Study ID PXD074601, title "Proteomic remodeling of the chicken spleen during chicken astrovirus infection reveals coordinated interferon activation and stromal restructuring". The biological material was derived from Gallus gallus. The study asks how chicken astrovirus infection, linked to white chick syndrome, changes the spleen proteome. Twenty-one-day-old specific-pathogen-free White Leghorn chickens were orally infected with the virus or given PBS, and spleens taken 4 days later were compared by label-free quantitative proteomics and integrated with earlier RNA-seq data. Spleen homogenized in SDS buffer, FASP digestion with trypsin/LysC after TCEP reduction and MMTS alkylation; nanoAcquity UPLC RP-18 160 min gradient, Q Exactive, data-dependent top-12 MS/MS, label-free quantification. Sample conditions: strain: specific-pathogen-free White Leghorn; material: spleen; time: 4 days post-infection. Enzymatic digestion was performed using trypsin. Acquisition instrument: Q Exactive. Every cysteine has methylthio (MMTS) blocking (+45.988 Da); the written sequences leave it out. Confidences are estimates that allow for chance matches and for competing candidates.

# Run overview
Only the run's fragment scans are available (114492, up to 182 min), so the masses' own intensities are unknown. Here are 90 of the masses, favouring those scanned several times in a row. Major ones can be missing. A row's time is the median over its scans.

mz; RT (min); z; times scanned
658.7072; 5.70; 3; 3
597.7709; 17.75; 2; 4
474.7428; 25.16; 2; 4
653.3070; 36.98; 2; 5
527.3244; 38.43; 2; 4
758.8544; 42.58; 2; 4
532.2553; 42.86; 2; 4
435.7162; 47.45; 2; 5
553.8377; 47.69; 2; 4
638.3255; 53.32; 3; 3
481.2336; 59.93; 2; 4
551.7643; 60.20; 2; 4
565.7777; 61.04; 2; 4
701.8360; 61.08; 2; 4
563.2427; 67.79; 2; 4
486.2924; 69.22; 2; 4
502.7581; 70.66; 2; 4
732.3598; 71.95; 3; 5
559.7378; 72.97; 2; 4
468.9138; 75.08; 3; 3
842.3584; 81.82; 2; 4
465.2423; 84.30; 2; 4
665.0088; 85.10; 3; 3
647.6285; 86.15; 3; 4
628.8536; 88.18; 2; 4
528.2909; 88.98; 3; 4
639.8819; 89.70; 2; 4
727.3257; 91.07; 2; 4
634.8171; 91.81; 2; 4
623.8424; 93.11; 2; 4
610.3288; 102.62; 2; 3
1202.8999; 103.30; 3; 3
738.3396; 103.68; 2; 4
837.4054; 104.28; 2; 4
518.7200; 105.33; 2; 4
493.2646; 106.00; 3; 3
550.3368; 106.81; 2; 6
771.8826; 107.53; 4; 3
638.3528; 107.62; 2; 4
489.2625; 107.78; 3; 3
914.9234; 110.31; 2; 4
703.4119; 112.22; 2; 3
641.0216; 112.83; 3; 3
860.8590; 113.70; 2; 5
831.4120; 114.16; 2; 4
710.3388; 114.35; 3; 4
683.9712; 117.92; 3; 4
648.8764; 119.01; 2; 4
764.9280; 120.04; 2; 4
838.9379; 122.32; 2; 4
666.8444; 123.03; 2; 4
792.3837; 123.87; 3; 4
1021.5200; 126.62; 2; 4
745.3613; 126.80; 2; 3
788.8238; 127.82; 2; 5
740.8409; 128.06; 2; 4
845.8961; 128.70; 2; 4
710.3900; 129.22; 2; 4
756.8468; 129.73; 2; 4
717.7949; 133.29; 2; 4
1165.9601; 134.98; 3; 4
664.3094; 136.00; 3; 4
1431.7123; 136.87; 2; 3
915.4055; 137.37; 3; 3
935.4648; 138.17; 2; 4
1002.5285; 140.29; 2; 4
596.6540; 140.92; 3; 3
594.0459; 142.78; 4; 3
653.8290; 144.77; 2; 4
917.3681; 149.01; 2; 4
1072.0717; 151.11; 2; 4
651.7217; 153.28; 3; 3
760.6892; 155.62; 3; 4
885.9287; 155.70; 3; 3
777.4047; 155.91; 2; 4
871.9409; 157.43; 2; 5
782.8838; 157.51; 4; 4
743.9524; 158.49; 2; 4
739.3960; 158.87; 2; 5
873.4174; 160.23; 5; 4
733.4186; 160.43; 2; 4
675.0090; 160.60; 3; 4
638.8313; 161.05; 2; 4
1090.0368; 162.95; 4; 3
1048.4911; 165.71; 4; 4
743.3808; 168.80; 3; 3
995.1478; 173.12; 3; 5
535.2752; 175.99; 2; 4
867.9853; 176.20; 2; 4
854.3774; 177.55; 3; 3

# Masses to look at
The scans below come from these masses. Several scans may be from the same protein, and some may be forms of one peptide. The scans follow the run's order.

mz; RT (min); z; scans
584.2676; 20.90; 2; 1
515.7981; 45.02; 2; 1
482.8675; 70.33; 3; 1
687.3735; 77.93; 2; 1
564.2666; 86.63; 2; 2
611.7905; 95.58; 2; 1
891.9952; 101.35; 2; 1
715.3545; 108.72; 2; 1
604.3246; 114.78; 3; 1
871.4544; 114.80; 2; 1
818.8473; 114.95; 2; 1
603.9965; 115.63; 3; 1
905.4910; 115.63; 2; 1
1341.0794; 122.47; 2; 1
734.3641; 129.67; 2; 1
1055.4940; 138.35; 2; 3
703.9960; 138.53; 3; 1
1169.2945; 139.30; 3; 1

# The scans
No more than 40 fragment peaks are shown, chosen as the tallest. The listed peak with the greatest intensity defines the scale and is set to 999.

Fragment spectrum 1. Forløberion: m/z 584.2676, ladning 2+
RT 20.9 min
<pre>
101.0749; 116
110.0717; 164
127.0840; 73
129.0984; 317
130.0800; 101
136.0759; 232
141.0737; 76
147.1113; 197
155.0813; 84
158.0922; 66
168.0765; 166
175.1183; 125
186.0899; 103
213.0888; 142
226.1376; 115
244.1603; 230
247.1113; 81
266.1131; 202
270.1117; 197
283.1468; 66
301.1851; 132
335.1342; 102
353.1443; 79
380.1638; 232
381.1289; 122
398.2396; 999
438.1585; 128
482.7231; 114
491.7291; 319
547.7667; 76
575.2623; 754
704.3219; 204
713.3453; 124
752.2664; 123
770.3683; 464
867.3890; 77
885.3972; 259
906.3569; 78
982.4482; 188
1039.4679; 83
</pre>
What each peak is: 147.1113 y1 | 155.0813 int. GP | 158.0922 a2 | 168.0765 b2-H2O | 186.0899 b2 | 213.0888 int. PD | 266.1131 b3-NH3 | 301.1851 y3 | 398.2396 y4 | 438.1585 b5-NH3 | 482.7231 y10-H2O²⁺ | 491.7291 y10²⁺ | 575.2623 parent-H2O²⁺ | 713.3453 y7 | 770.3683 y8 | 867.3890 y9-H2O | 885.3972 y9 | 906.3569 b10-H2O | 982.4482 y10 | 1039.4679 y11
Best candidate: QGPDGEGEPGPK (0.99)

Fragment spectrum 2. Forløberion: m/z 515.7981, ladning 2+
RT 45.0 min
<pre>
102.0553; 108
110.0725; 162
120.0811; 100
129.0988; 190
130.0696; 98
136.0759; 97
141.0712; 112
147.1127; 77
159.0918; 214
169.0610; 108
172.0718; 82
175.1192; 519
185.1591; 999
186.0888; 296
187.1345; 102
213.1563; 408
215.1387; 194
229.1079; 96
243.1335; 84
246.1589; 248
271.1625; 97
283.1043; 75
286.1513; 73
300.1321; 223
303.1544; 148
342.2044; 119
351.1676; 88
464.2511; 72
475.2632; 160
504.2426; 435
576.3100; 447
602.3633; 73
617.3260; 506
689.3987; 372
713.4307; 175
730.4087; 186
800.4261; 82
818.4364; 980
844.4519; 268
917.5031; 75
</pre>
What each peak is: 102.0553 imm. E | 175.1192 y1 | 213.1563 b2 | 286.1513 y2-NH3 | 342.2044 b3 | 475.2632 y4 | 576.3100 y5 | 689.3987 y6 | 800.4261 y7-H2O | 818.4364 y7 | 917.5031 y8
Best candidate: LVEITTAQR (0.99)
Another precursor seems to contribute: ANNLIEEAR, 2+, precursor 515.27. Ions: 186.0888 b2 | 300.1321 b3 | 504.2426 y4 | 617.3260 y5 | 730.4087 y6 | 844.4519 y7

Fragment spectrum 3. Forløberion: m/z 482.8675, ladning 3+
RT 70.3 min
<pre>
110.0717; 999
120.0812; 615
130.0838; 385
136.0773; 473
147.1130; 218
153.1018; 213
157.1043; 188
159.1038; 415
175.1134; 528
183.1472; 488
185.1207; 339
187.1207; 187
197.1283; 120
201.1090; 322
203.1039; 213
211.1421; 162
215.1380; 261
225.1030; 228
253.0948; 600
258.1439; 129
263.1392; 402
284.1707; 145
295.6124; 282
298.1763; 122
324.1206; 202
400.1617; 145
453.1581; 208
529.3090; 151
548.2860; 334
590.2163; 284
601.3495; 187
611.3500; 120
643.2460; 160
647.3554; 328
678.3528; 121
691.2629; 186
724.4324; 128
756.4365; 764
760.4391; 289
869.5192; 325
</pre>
What each peak is: 110.0717 imm. H | 120.0812 imm. F | 253.0948 b2 | 295.6124 y4²⁺ | 400.1617 b3 | 453.1581 y3 | 590.2163 y4 | 643.2460 b5 | 691.2629 y5
Best candidate: DHFQDLTHECR (0.99)

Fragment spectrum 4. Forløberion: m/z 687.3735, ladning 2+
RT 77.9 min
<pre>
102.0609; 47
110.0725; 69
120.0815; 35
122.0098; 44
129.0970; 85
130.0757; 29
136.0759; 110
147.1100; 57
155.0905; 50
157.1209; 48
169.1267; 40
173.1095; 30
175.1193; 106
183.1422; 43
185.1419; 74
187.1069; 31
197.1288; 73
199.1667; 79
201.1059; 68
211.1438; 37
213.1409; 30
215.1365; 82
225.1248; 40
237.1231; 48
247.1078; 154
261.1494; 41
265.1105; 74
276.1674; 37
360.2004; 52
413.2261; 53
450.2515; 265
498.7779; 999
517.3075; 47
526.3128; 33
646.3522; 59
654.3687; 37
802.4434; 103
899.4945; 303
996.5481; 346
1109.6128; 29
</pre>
What each peak is: 136.0759 imm. Y | 175.1193 y1 | 211.1438 int. LP | 237.1231 a2 | 247.1078 b2-H2O | 450.2515 y9²⁺ | 498.7779 y10²⁺ | 517.3075 y5 | 646.3522 y6 | 802.4434 y8 | 899.4945 y9 | 996.5481 y10
Best candidate: YTLPPGVEATAVR (0.99)

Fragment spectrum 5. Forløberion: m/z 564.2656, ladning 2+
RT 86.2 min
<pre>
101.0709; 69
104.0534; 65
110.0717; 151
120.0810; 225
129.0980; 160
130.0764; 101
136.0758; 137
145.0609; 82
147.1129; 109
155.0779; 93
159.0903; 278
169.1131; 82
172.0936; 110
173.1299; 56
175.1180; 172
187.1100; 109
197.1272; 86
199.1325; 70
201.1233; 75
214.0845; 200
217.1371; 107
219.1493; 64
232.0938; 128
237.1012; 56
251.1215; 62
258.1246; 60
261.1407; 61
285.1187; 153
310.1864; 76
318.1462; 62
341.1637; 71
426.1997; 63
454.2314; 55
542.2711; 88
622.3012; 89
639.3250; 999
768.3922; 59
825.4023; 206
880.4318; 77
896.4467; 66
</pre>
What each peak is: 120.0810 imm. F | 136.0758 imm. Y | 145.0609 b2 | 159.0903 imm. W | 175.1180 y1 | 214.0845 b3-H2O | 232.0938 b3 | 258.1246 int. AW | 285.1187 b4-H2O | 318.1462 int. PGY | 341.1637 int. WPG | 542.2711 y4 | 622.3012 y5-NH3 | 639.3250 y5 | 825.4023 y6 | 896.4467 y7
Best candidate: SGSAWPGYFR (0.99)

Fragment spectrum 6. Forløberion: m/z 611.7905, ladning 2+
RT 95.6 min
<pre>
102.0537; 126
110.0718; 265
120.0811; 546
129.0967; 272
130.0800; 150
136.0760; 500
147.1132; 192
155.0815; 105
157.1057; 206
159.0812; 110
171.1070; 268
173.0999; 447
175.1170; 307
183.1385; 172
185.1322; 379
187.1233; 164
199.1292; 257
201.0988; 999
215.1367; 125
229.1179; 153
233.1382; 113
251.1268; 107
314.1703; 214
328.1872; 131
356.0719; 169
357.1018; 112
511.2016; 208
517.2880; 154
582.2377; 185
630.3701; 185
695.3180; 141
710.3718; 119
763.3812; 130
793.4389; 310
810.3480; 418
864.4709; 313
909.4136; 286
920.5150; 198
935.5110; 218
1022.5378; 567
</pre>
What each peak is: 102.0537 imm. E | 147.1132 y1 | 314.1703 b3 | 511.2016 y4 | 582.2377 y5 | 695.3180 y6 | 810.3480 y7 | 909.4136 y8
Best candidate: AEIVDIASQCK (0.90)
Another precursor seems to contribute: TPSAAYLWVGR, 2+, precursor 610.82. Ions: 175.1170 y1 | 517.2880 y4 | 630.3701 y5 | 793.4389 y6 | 864.4709 y7 | 935.5110 y8 | 1022.5378 y9

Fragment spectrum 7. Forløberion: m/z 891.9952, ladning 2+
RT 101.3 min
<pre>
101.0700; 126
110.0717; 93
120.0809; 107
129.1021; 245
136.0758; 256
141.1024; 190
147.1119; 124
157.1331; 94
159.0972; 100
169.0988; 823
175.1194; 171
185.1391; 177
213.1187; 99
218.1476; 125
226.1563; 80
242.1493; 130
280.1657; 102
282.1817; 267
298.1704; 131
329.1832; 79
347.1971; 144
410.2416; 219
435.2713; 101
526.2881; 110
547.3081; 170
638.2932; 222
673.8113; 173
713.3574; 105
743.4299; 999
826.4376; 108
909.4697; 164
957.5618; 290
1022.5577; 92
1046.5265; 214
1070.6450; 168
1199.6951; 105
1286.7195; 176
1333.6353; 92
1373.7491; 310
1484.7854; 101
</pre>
What each peak is: 101.0700 imm. Q | 129.1021 y1-H2O | 141.1024 a2 | 147.1119 y1 | 169.0988 b2 | 218.1476 y2 | 242.1493 int. IQ | 282.1817 b3 | 329.1832 y3-H2O | 347.1971 y3 | 410.2416 b4 | 526.2881 int. PVTVE | 547.3081 y5 | 713.3574 b7 | 743.4299 y7 | 826.4376 b8 | 909.4697 b9-H2O | 957.5618 y9 | 1022.5577 b10-H2O | 1070.6450 y10 | 1199.6951 y11 | 1286.7195 y12 | 1373.7491 y13 | 1484.7854 y14-NH3
Best candidate: PAIQSSEITIPVTVEAK (0.99)

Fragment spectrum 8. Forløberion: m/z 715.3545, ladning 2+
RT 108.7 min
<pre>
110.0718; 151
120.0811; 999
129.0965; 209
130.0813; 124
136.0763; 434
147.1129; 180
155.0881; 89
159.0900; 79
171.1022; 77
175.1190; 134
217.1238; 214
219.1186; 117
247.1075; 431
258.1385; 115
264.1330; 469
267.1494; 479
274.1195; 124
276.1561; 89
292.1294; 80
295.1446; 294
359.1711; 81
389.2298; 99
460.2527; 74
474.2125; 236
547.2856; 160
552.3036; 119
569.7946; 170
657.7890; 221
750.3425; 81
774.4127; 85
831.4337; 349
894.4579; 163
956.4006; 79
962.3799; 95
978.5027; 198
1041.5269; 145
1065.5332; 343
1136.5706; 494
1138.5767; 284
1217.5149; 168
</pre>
What each peak is: 120.0811 imm. F | 136.0763 imm. Y | 147.1129 y1 | 264.1330 a2 | 274.1195 b2-H2O | 276.1561 y2 | 292.1294 b2 | 359.1711 int. PFN | 552.3036 y4 | 569.7946 y9²⁺ | 750.3425 int. PFNDLY | 894.4579 y7 | 1041.5269 y8 | 1138.5767 y9
Best candidate: QYPFNDLYLEK (0.99)

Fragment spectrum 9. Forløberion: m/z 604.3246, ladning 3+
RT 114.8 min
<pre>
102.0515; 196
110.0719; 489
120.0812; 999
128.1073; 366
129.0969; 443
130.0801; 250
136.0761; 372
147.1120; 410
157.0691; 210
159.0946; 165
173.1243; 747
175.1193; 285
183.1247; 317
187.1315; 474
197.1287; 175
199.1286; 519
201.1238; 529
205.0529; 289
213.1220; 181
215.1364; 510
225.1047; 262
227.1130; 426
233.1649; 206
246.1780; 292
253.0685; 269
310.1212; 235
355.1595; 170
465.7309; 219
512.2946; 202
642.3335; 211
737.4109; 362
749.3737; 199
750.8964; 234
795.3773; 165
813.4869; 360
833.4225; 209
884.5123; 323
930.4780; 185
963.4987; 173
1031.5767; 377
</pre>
What each peak is: 110.0719 imm. H | 120.0812 imm. F | 147.1120 y1 | 201.1238 b2 | 246.1780 y2 | 642.3335 y11²⁺ | 749.3737 y13²⁺ | 813.4869 y7 | 884.5123 y8 | 1031.5767 y9
Best candidate: VTLDVN(deam)HFAPEELVVK (0.98)

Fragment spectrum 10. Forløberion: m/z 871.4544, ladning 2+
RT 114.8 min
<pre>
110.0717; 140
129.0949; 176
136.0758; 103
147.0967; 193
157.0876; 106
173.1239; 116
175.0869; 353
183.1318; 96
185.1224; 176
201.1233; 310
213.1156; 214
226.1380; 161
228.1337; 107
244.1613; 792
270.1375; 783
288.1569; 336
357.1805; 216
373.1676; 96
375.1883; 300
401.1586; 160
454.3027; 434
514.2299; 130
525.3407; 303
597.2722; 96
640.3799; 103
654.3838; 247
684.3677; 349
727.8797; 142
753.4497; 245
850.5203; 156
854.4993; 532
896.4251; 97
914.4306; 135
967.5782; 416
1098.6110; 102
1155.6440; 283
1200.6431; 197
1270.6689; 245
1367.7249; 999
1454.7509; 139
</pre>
What each peak is: 201.1233 int. SL | 244.1613 y2 | 288.1569 b3 | 357.1805 b4-H2O | 375.1883 b4 | 454.3027 y4 | 514.2299 int. PDGML | 525.3407 y5 | 654.3838 y6 | 684.3677 y13²⁺ | 727.8797 y14²⁺ | 753.4497 y7 | 854.4993 y8 | 967.5782 y9 | 1098.6110 y10 | 1155.6440 y11 | 1270.6689 y12 | 1367.7249 y13 | 1454.7509 y14
Best candidate: SSLSPDGMLTVEAPLPK (0.99)

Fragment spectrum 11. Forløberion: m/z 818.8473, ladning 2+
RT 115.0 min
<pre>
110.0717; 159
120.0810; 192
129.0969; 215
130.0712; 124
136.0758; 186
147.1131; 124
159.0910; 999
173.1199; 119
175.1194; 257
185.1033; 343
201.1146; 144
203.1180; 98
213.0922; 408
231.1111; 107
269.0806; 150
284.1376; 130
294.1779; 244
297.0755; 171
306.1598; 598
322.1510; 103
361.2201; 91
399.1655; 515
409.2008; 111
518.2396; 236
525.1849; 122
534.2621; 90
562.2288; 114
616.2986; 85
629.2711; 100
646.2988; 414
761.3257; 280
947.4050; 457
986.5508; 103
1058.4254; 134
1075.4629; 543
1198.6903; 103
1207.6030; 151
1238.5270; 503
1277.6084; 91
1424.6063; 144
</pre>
What each peak is: 136.0758 imm. Y | 159.0910 imm. W | 175.1194 y1 | 284.1376 int. PW | 306.1598 y2 | 399.1655 b3 | 518.2396 y4 | 562.2288 b4 | 629.2711 y5-NH3 | 646.2988 y5 | 761.3257 y6 | 947.4050 y7 | 1075.4629 y8 | 1238.5270 y9 | 1424.6063 y10
Best candidate: DPWYQWDQPDMR (0.99)

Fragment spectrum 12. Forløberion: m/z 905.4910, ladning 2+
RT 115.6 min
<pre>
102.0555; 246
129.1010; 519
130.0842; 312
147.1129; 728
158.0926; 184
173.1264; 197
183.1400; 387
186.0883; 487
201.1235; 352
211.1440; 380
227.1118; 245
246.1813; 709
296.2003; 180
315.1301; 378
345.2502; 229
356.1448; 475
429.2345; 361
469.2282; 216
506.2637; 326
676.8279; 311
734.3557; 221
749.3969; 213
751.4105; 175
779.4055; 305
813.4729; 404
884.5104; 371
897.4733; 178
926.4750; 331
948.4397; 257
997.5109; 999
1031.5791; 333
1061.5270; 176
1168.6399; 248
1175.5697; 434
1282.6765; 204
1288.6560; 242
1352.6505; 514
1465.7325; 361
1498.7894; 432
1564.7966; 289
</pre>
Against scan 9, this peptide measures about 0.98 Da lighter. Recurring here: scan 9's b2, y1, y2, y7, y8 and y9.
What each peak is: 102.0555 imm. E | 129.1010 y1-H2O | 130.0842 y1-NH3 | 147.1129 y1 | 173.1264 a2 | 201.1235 b2 | 246.1813 y2 | 296.2003 b3-H2O | 345.2502 y3 | 356.1448 int. PEE | 429.2345 b4 | 469.2282 int. PEEL | 676.8279 b12²⁺ | 751.4105 a7 | 779.4055 b7 | 813.4729 y7 | 884.5104 y8 | 926.4750 b8 | 997.5109 b9 | 1031.5791 y9 | 1168.6399 y10 | 1282.6765 y11 | 1352.6505 b12 | 1465.7325 b13 | 1564.7966 b14
Best candidate: VTLDVNHFAPEELVVK (0.99)

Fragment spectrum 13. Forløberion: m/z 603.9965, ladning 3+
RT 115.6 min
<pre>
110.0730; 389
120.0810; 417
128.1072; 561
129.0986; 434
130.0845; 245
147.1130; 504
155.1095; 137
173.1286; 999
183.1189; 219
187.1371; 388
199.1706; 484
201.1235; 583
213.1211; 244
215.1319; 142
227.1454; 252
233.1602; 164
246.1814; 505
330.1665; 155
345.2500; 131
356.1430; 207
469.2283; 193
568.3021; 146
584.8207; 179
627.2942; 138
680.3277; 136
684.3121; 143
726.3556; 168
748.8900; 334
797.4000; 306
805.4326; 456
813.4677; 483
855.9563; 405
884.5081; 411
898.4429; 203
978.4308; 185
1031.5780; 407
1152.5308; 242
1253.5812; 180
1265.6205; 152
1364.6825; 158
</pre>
Same neutral mass as scan 12, at another charge and at about the same time. Shared peaks include scan 12's b2, y1, y2, y3, y7, y8 and y9.
What each peak is: 110.0730 imm. H | 120.0810 imm. F | 130.0845 y1-NH3 | 147.1130 y1 | 173.1286 y3²⁺ | 201.1235 b2 | 246.1814 y2 | 330.1665 int. TLD | 345.2500 y3 | 356.1430 int. PEE | 469.2283 int. PEEL | 568.3021 int. PEELV | 584.8207 y10²⁺ | 748.8900 y13²⁺ | 805.4326 y14²⁺ | 813.4677 y7 | 855.9563 y15²⁺ | 884.5081 y8 | 1031.5780 y9
Best candidate: VTLDVNHFAPEELVVK (0.99)

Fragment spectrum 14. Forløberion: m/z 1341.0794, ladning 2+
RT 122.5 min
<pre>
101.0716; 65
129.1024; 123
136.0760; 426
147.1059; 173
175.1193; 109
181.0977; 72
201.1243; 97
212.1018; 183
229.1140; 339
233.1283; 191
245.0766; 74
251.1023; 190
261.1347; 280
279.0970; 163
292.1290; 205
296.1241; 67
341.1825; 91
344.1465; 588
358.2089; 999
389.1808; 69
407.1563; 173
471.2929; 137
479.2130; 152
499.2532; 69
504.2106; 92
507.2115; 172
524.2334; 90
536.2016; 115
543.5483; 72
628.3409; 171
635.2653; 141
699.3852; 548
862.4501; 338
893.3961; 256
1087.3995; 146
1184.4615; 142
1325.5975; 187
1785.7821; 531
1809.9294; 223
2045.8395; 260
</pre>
What each peak is: 101.0716 imm. Q | 129.1024 y1-H2O | 136.0760 imm. Y | 201.1243 a2 | 212.1018 int. PN | 245.0766 int. ED | 251.1023 int. DY-CO | 279.0970 int. DY | 292.1290 int. YQ | 341.1825 y3-NH3 | 344.1465 b3 | 358.2089 y3 | 389.1808 int. YQP | 407.1563 int. DYQ | 471.2929 y4 | 479.2130 a4 | 504.2106 int. DYQP | 507.2115 b4 | 536.2016 int. EDYQ | 635.2653 b5 | 699.3852 y6 | 862.4501 y7 | 893.3961 y16²⁺ | 1785.7821 y16
Best candidate: VEDYQPYPDDGFGYGDYPMLPNK picked at isotope +1 (0.90)

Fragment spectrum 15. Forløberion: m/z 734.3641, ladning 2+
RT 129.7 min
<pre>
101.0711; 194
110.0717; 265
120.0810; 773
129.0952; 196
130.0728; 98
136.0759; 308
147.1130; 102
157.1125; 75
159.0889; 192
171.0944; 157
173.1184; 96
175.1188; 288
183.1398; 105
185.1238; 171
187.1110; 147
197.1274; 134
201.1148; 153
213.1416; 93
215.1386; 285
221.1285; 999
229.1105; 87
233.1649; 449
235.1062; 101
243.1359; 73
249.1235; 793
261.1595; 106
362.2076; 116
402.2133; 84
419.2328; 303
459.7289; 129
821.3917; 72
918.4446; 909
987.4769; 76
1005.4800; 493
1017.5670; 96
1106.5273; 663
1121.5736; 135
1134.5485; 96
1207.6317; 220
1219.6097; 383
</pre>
What each peak is: 120.0810 imm. F | 175.1188 y1 | 197.1274 int. LT-H2O | 215.1386 int. LT | 221.1285 a2 | 233.1649 int. FL-CO | 249.1235 b2 | 261.1595 int. FL | 362.2076 b3 | 402.2133 y3-NH3 | 459.7289 y7²⁺ | 821.3917 y6 | 918.4446 y7 | 987.4769 y8-H2O | 1005.4800 y8 | 1106.5273 y9 | 1219.6097 y10
Best candidate: TFLTSPSWEPFR (0.99)

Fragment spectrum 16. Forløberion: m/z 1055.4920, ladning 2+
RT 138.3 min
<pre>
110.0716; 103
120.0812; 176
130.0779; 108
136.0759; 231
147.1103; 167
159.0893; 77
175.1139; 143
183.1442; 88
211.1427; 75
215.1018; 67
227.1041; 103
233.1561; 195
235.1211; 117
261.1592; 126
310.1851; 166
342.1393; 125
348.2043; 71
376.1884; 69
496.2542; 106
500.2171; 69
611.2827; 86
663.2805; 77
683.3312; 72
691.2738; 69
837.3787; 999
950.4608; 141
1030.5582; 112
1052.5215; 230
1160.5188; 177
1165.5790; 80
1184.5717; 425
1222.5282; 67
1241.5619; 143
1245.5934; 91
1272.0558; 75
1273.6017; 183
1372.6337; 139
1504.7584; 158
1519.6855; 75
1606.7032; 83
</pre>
What each peak is: 110.0716 imm. H | 120.0812 imm. F | 136.0759 imm. Y | 147.1103 y1 | 159.0893 imm. W | 211.1427 int. IP | 227.1041 int. PE | 261.1592 b2 | 348.2043 int. PHI | 376.1884 b3 | 496.2542 y3 | 611.2827 y4 | 691.2738 int. PEDWY | 837.3787 y6 | 950.4608 y7 | 1160.5188 b10 | 1184.5717 y9 | 1273.6017 b11 | 1372.6337 y11
Best candidate: LFDQSFGMPHIPEDWYK (0.99)

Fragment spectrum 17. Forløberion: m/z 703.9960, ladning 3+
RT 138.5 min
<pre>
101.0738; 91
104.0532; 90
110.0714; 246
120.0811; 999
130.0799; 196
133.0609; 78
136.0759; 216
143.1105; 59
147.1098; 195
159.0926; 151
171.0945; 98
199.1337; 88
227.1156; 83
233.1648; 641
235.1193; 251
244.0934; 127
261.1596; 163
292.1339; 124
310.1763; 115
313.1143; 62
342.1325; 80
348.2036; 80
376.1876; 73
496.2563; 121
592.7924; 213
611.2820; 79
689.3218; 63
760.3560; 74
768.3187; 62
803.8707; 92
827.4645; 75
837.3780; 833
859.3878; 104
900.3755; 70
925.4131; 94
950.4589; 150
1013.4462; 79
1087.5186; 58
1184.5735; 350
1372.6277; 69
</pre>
The same neutral mass as scan 16, in a different charge state and at about the same time. Shared peaks include scan 16's b2, b3, y3, y4, y6, y7, y9 and y11.
What each peak is: 104.0532 imm. M | 110.0714 imm. H | 120.0811 imm. F | 136.0759 imm. Y | 159.0926 imm. W | 233.1648 a2 | 235.1193 int. PH | 244.0934 int. DQ | 261.1596 b2 | 310.1763 y2 | 348.2036 int. PHI | 376.1876 b3 | 496.2563 y3 | 592.7924 y9²⁺ | 611.2820 y4 | 689.3218 int. PHIPED | 760.3560 y12²⁺ | 803.8707 y13²⁺ | 837.3780 y6 | 859.3878 y14-NH3²⁺ | 925.4131 y15²⁺ | 950.4589 y7 | 1087.5186 y8 | 1184.5735 y9 | 1372.6277 y11
Best candidate: LFDQSFGMPHIPEDWYK (0.99)

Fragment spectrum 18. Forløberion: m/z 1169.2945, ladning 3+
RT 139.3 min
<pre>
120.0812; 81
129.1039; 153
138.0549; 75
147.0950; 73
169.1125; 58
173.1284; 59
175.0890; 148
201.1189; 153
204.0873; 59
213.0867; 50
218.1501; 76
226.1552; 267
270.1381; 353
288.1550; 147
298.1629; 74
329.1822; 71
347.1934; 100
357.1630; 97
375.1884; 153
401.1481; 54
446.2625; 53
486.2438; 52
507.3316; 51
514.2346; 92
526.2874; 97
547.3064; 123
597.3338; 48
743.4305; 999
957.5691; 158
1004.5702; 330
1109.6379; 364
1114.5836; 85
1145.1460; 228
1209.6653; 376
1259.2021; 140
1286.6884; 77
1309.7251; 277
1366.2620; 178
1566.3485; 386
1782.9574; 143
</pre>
Compared with scan 7, the neutral mass is about 1722.89 Da heavier. Recurring here: that scan's y2, y3, y5, y7 and y9.
What each peak is: 129.1039 y1-H2O | 213.0867 int. PD | 218.1501 y2 | 226.1552 int. PK | 288.1550 b3 | 329.1822 y3-H2O | 347.1934 y3 | 375.1884 b4 | 401.1481 int. PDGM | 446.2625 y4 | 507.3316 int. PKPAI | 514.2346 int. PDGML | 526.2874 int. PVTVE | 547.3064 y5 | 743.4305 y7 | 957.5691 y9 | 1004.5702 y19²⁺ | 1109.6379 y21²⁺ | 1145.1460 y22²⁺ | 1209.6653 y23²⁺ | 1259.2021 y24²⁺ | 1309.7251 y25²⁺ | 1366.2620 y26²⁺ | 1566.3485 y30²⁺ | 1782.9574 y17
Best candidate: SSLSPDGMLTVEAPLPKPAIQSSEITIPVTVEAK (0.90)

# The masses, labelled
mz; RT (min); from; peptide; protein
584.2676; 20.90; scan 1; QGPDGEGEPGPK; KNG1
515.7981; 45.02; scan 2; LVEITTAQR; KNG1
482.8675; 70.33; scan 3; DHFQDLTHECR; KNG1
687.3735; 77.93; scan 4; YTLPPGVEATAVR; HSPB1
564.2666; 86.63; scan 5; SGSAWPGYFR; HSPB1
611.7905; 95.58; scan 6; AEIVDIASQCK; KNG1
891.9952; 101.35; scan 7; PAIQSSEITIPVTVEAK; HSPB1
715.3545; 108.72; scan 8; QYPFNDLYLEK; NDUFB8
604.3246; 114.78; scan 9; VTLDVN(deam)HFAPEELVVK; HSPB1
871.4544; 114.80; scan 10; SSLSPDGMLTVEAPLPK; HSPB1
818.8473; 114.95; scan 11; DPWYQWDQPDMR; NDUFB8
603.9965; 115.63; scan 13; VTLDVNHFAPEELVVK; HSPB1
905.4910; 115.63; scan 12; VTLDVNHFAPEELVVK; HSPB1
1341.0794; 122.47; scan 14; VEDYQPYPDDGFGYGDYPMLPNK picked at isotope +1; NDUFB8
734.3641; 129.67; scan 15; TFLTSPSWEPFR; HSPB1
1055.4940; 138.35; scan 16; LFDQSFGMPHIPEDWYK; HSPB1
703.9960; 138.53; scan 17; LFDQSFGMPHIPEDWYK; HSPB1
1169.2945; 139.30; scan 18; SSLSPDGMLTVEAPLPKPAIQSSEITIPVTVEAK; HSPB1

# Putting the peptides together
- Scans 1, 2, 3 and 6: 4 peptides of Kininogen 1 (KNG1, A0A8V0YNC4). These scans cover residues 179-187, 209-219, 239-249 and 423-434 of its 600 residues.
- Scans 4, 5, 7, 9, 10, 12, 13, 15, 16, 17 and 18: 8 peptides of Heat shock protein beta-1 (HSPB1, Q00649). These scans cover residues 9-20, 28-44, 47-56, 95-110 and 140-186 of its 193 residues.
- Scans 8, 11 and 14: 3 peptides of NADH dehydrogenase [ubiquinone] 1 beta subcomplex subunit 8, mitochondrial (NDUFB8, Q5ZJW2). These scans cover residues 64-86, 92-103 and 165-175 of its 191 residues.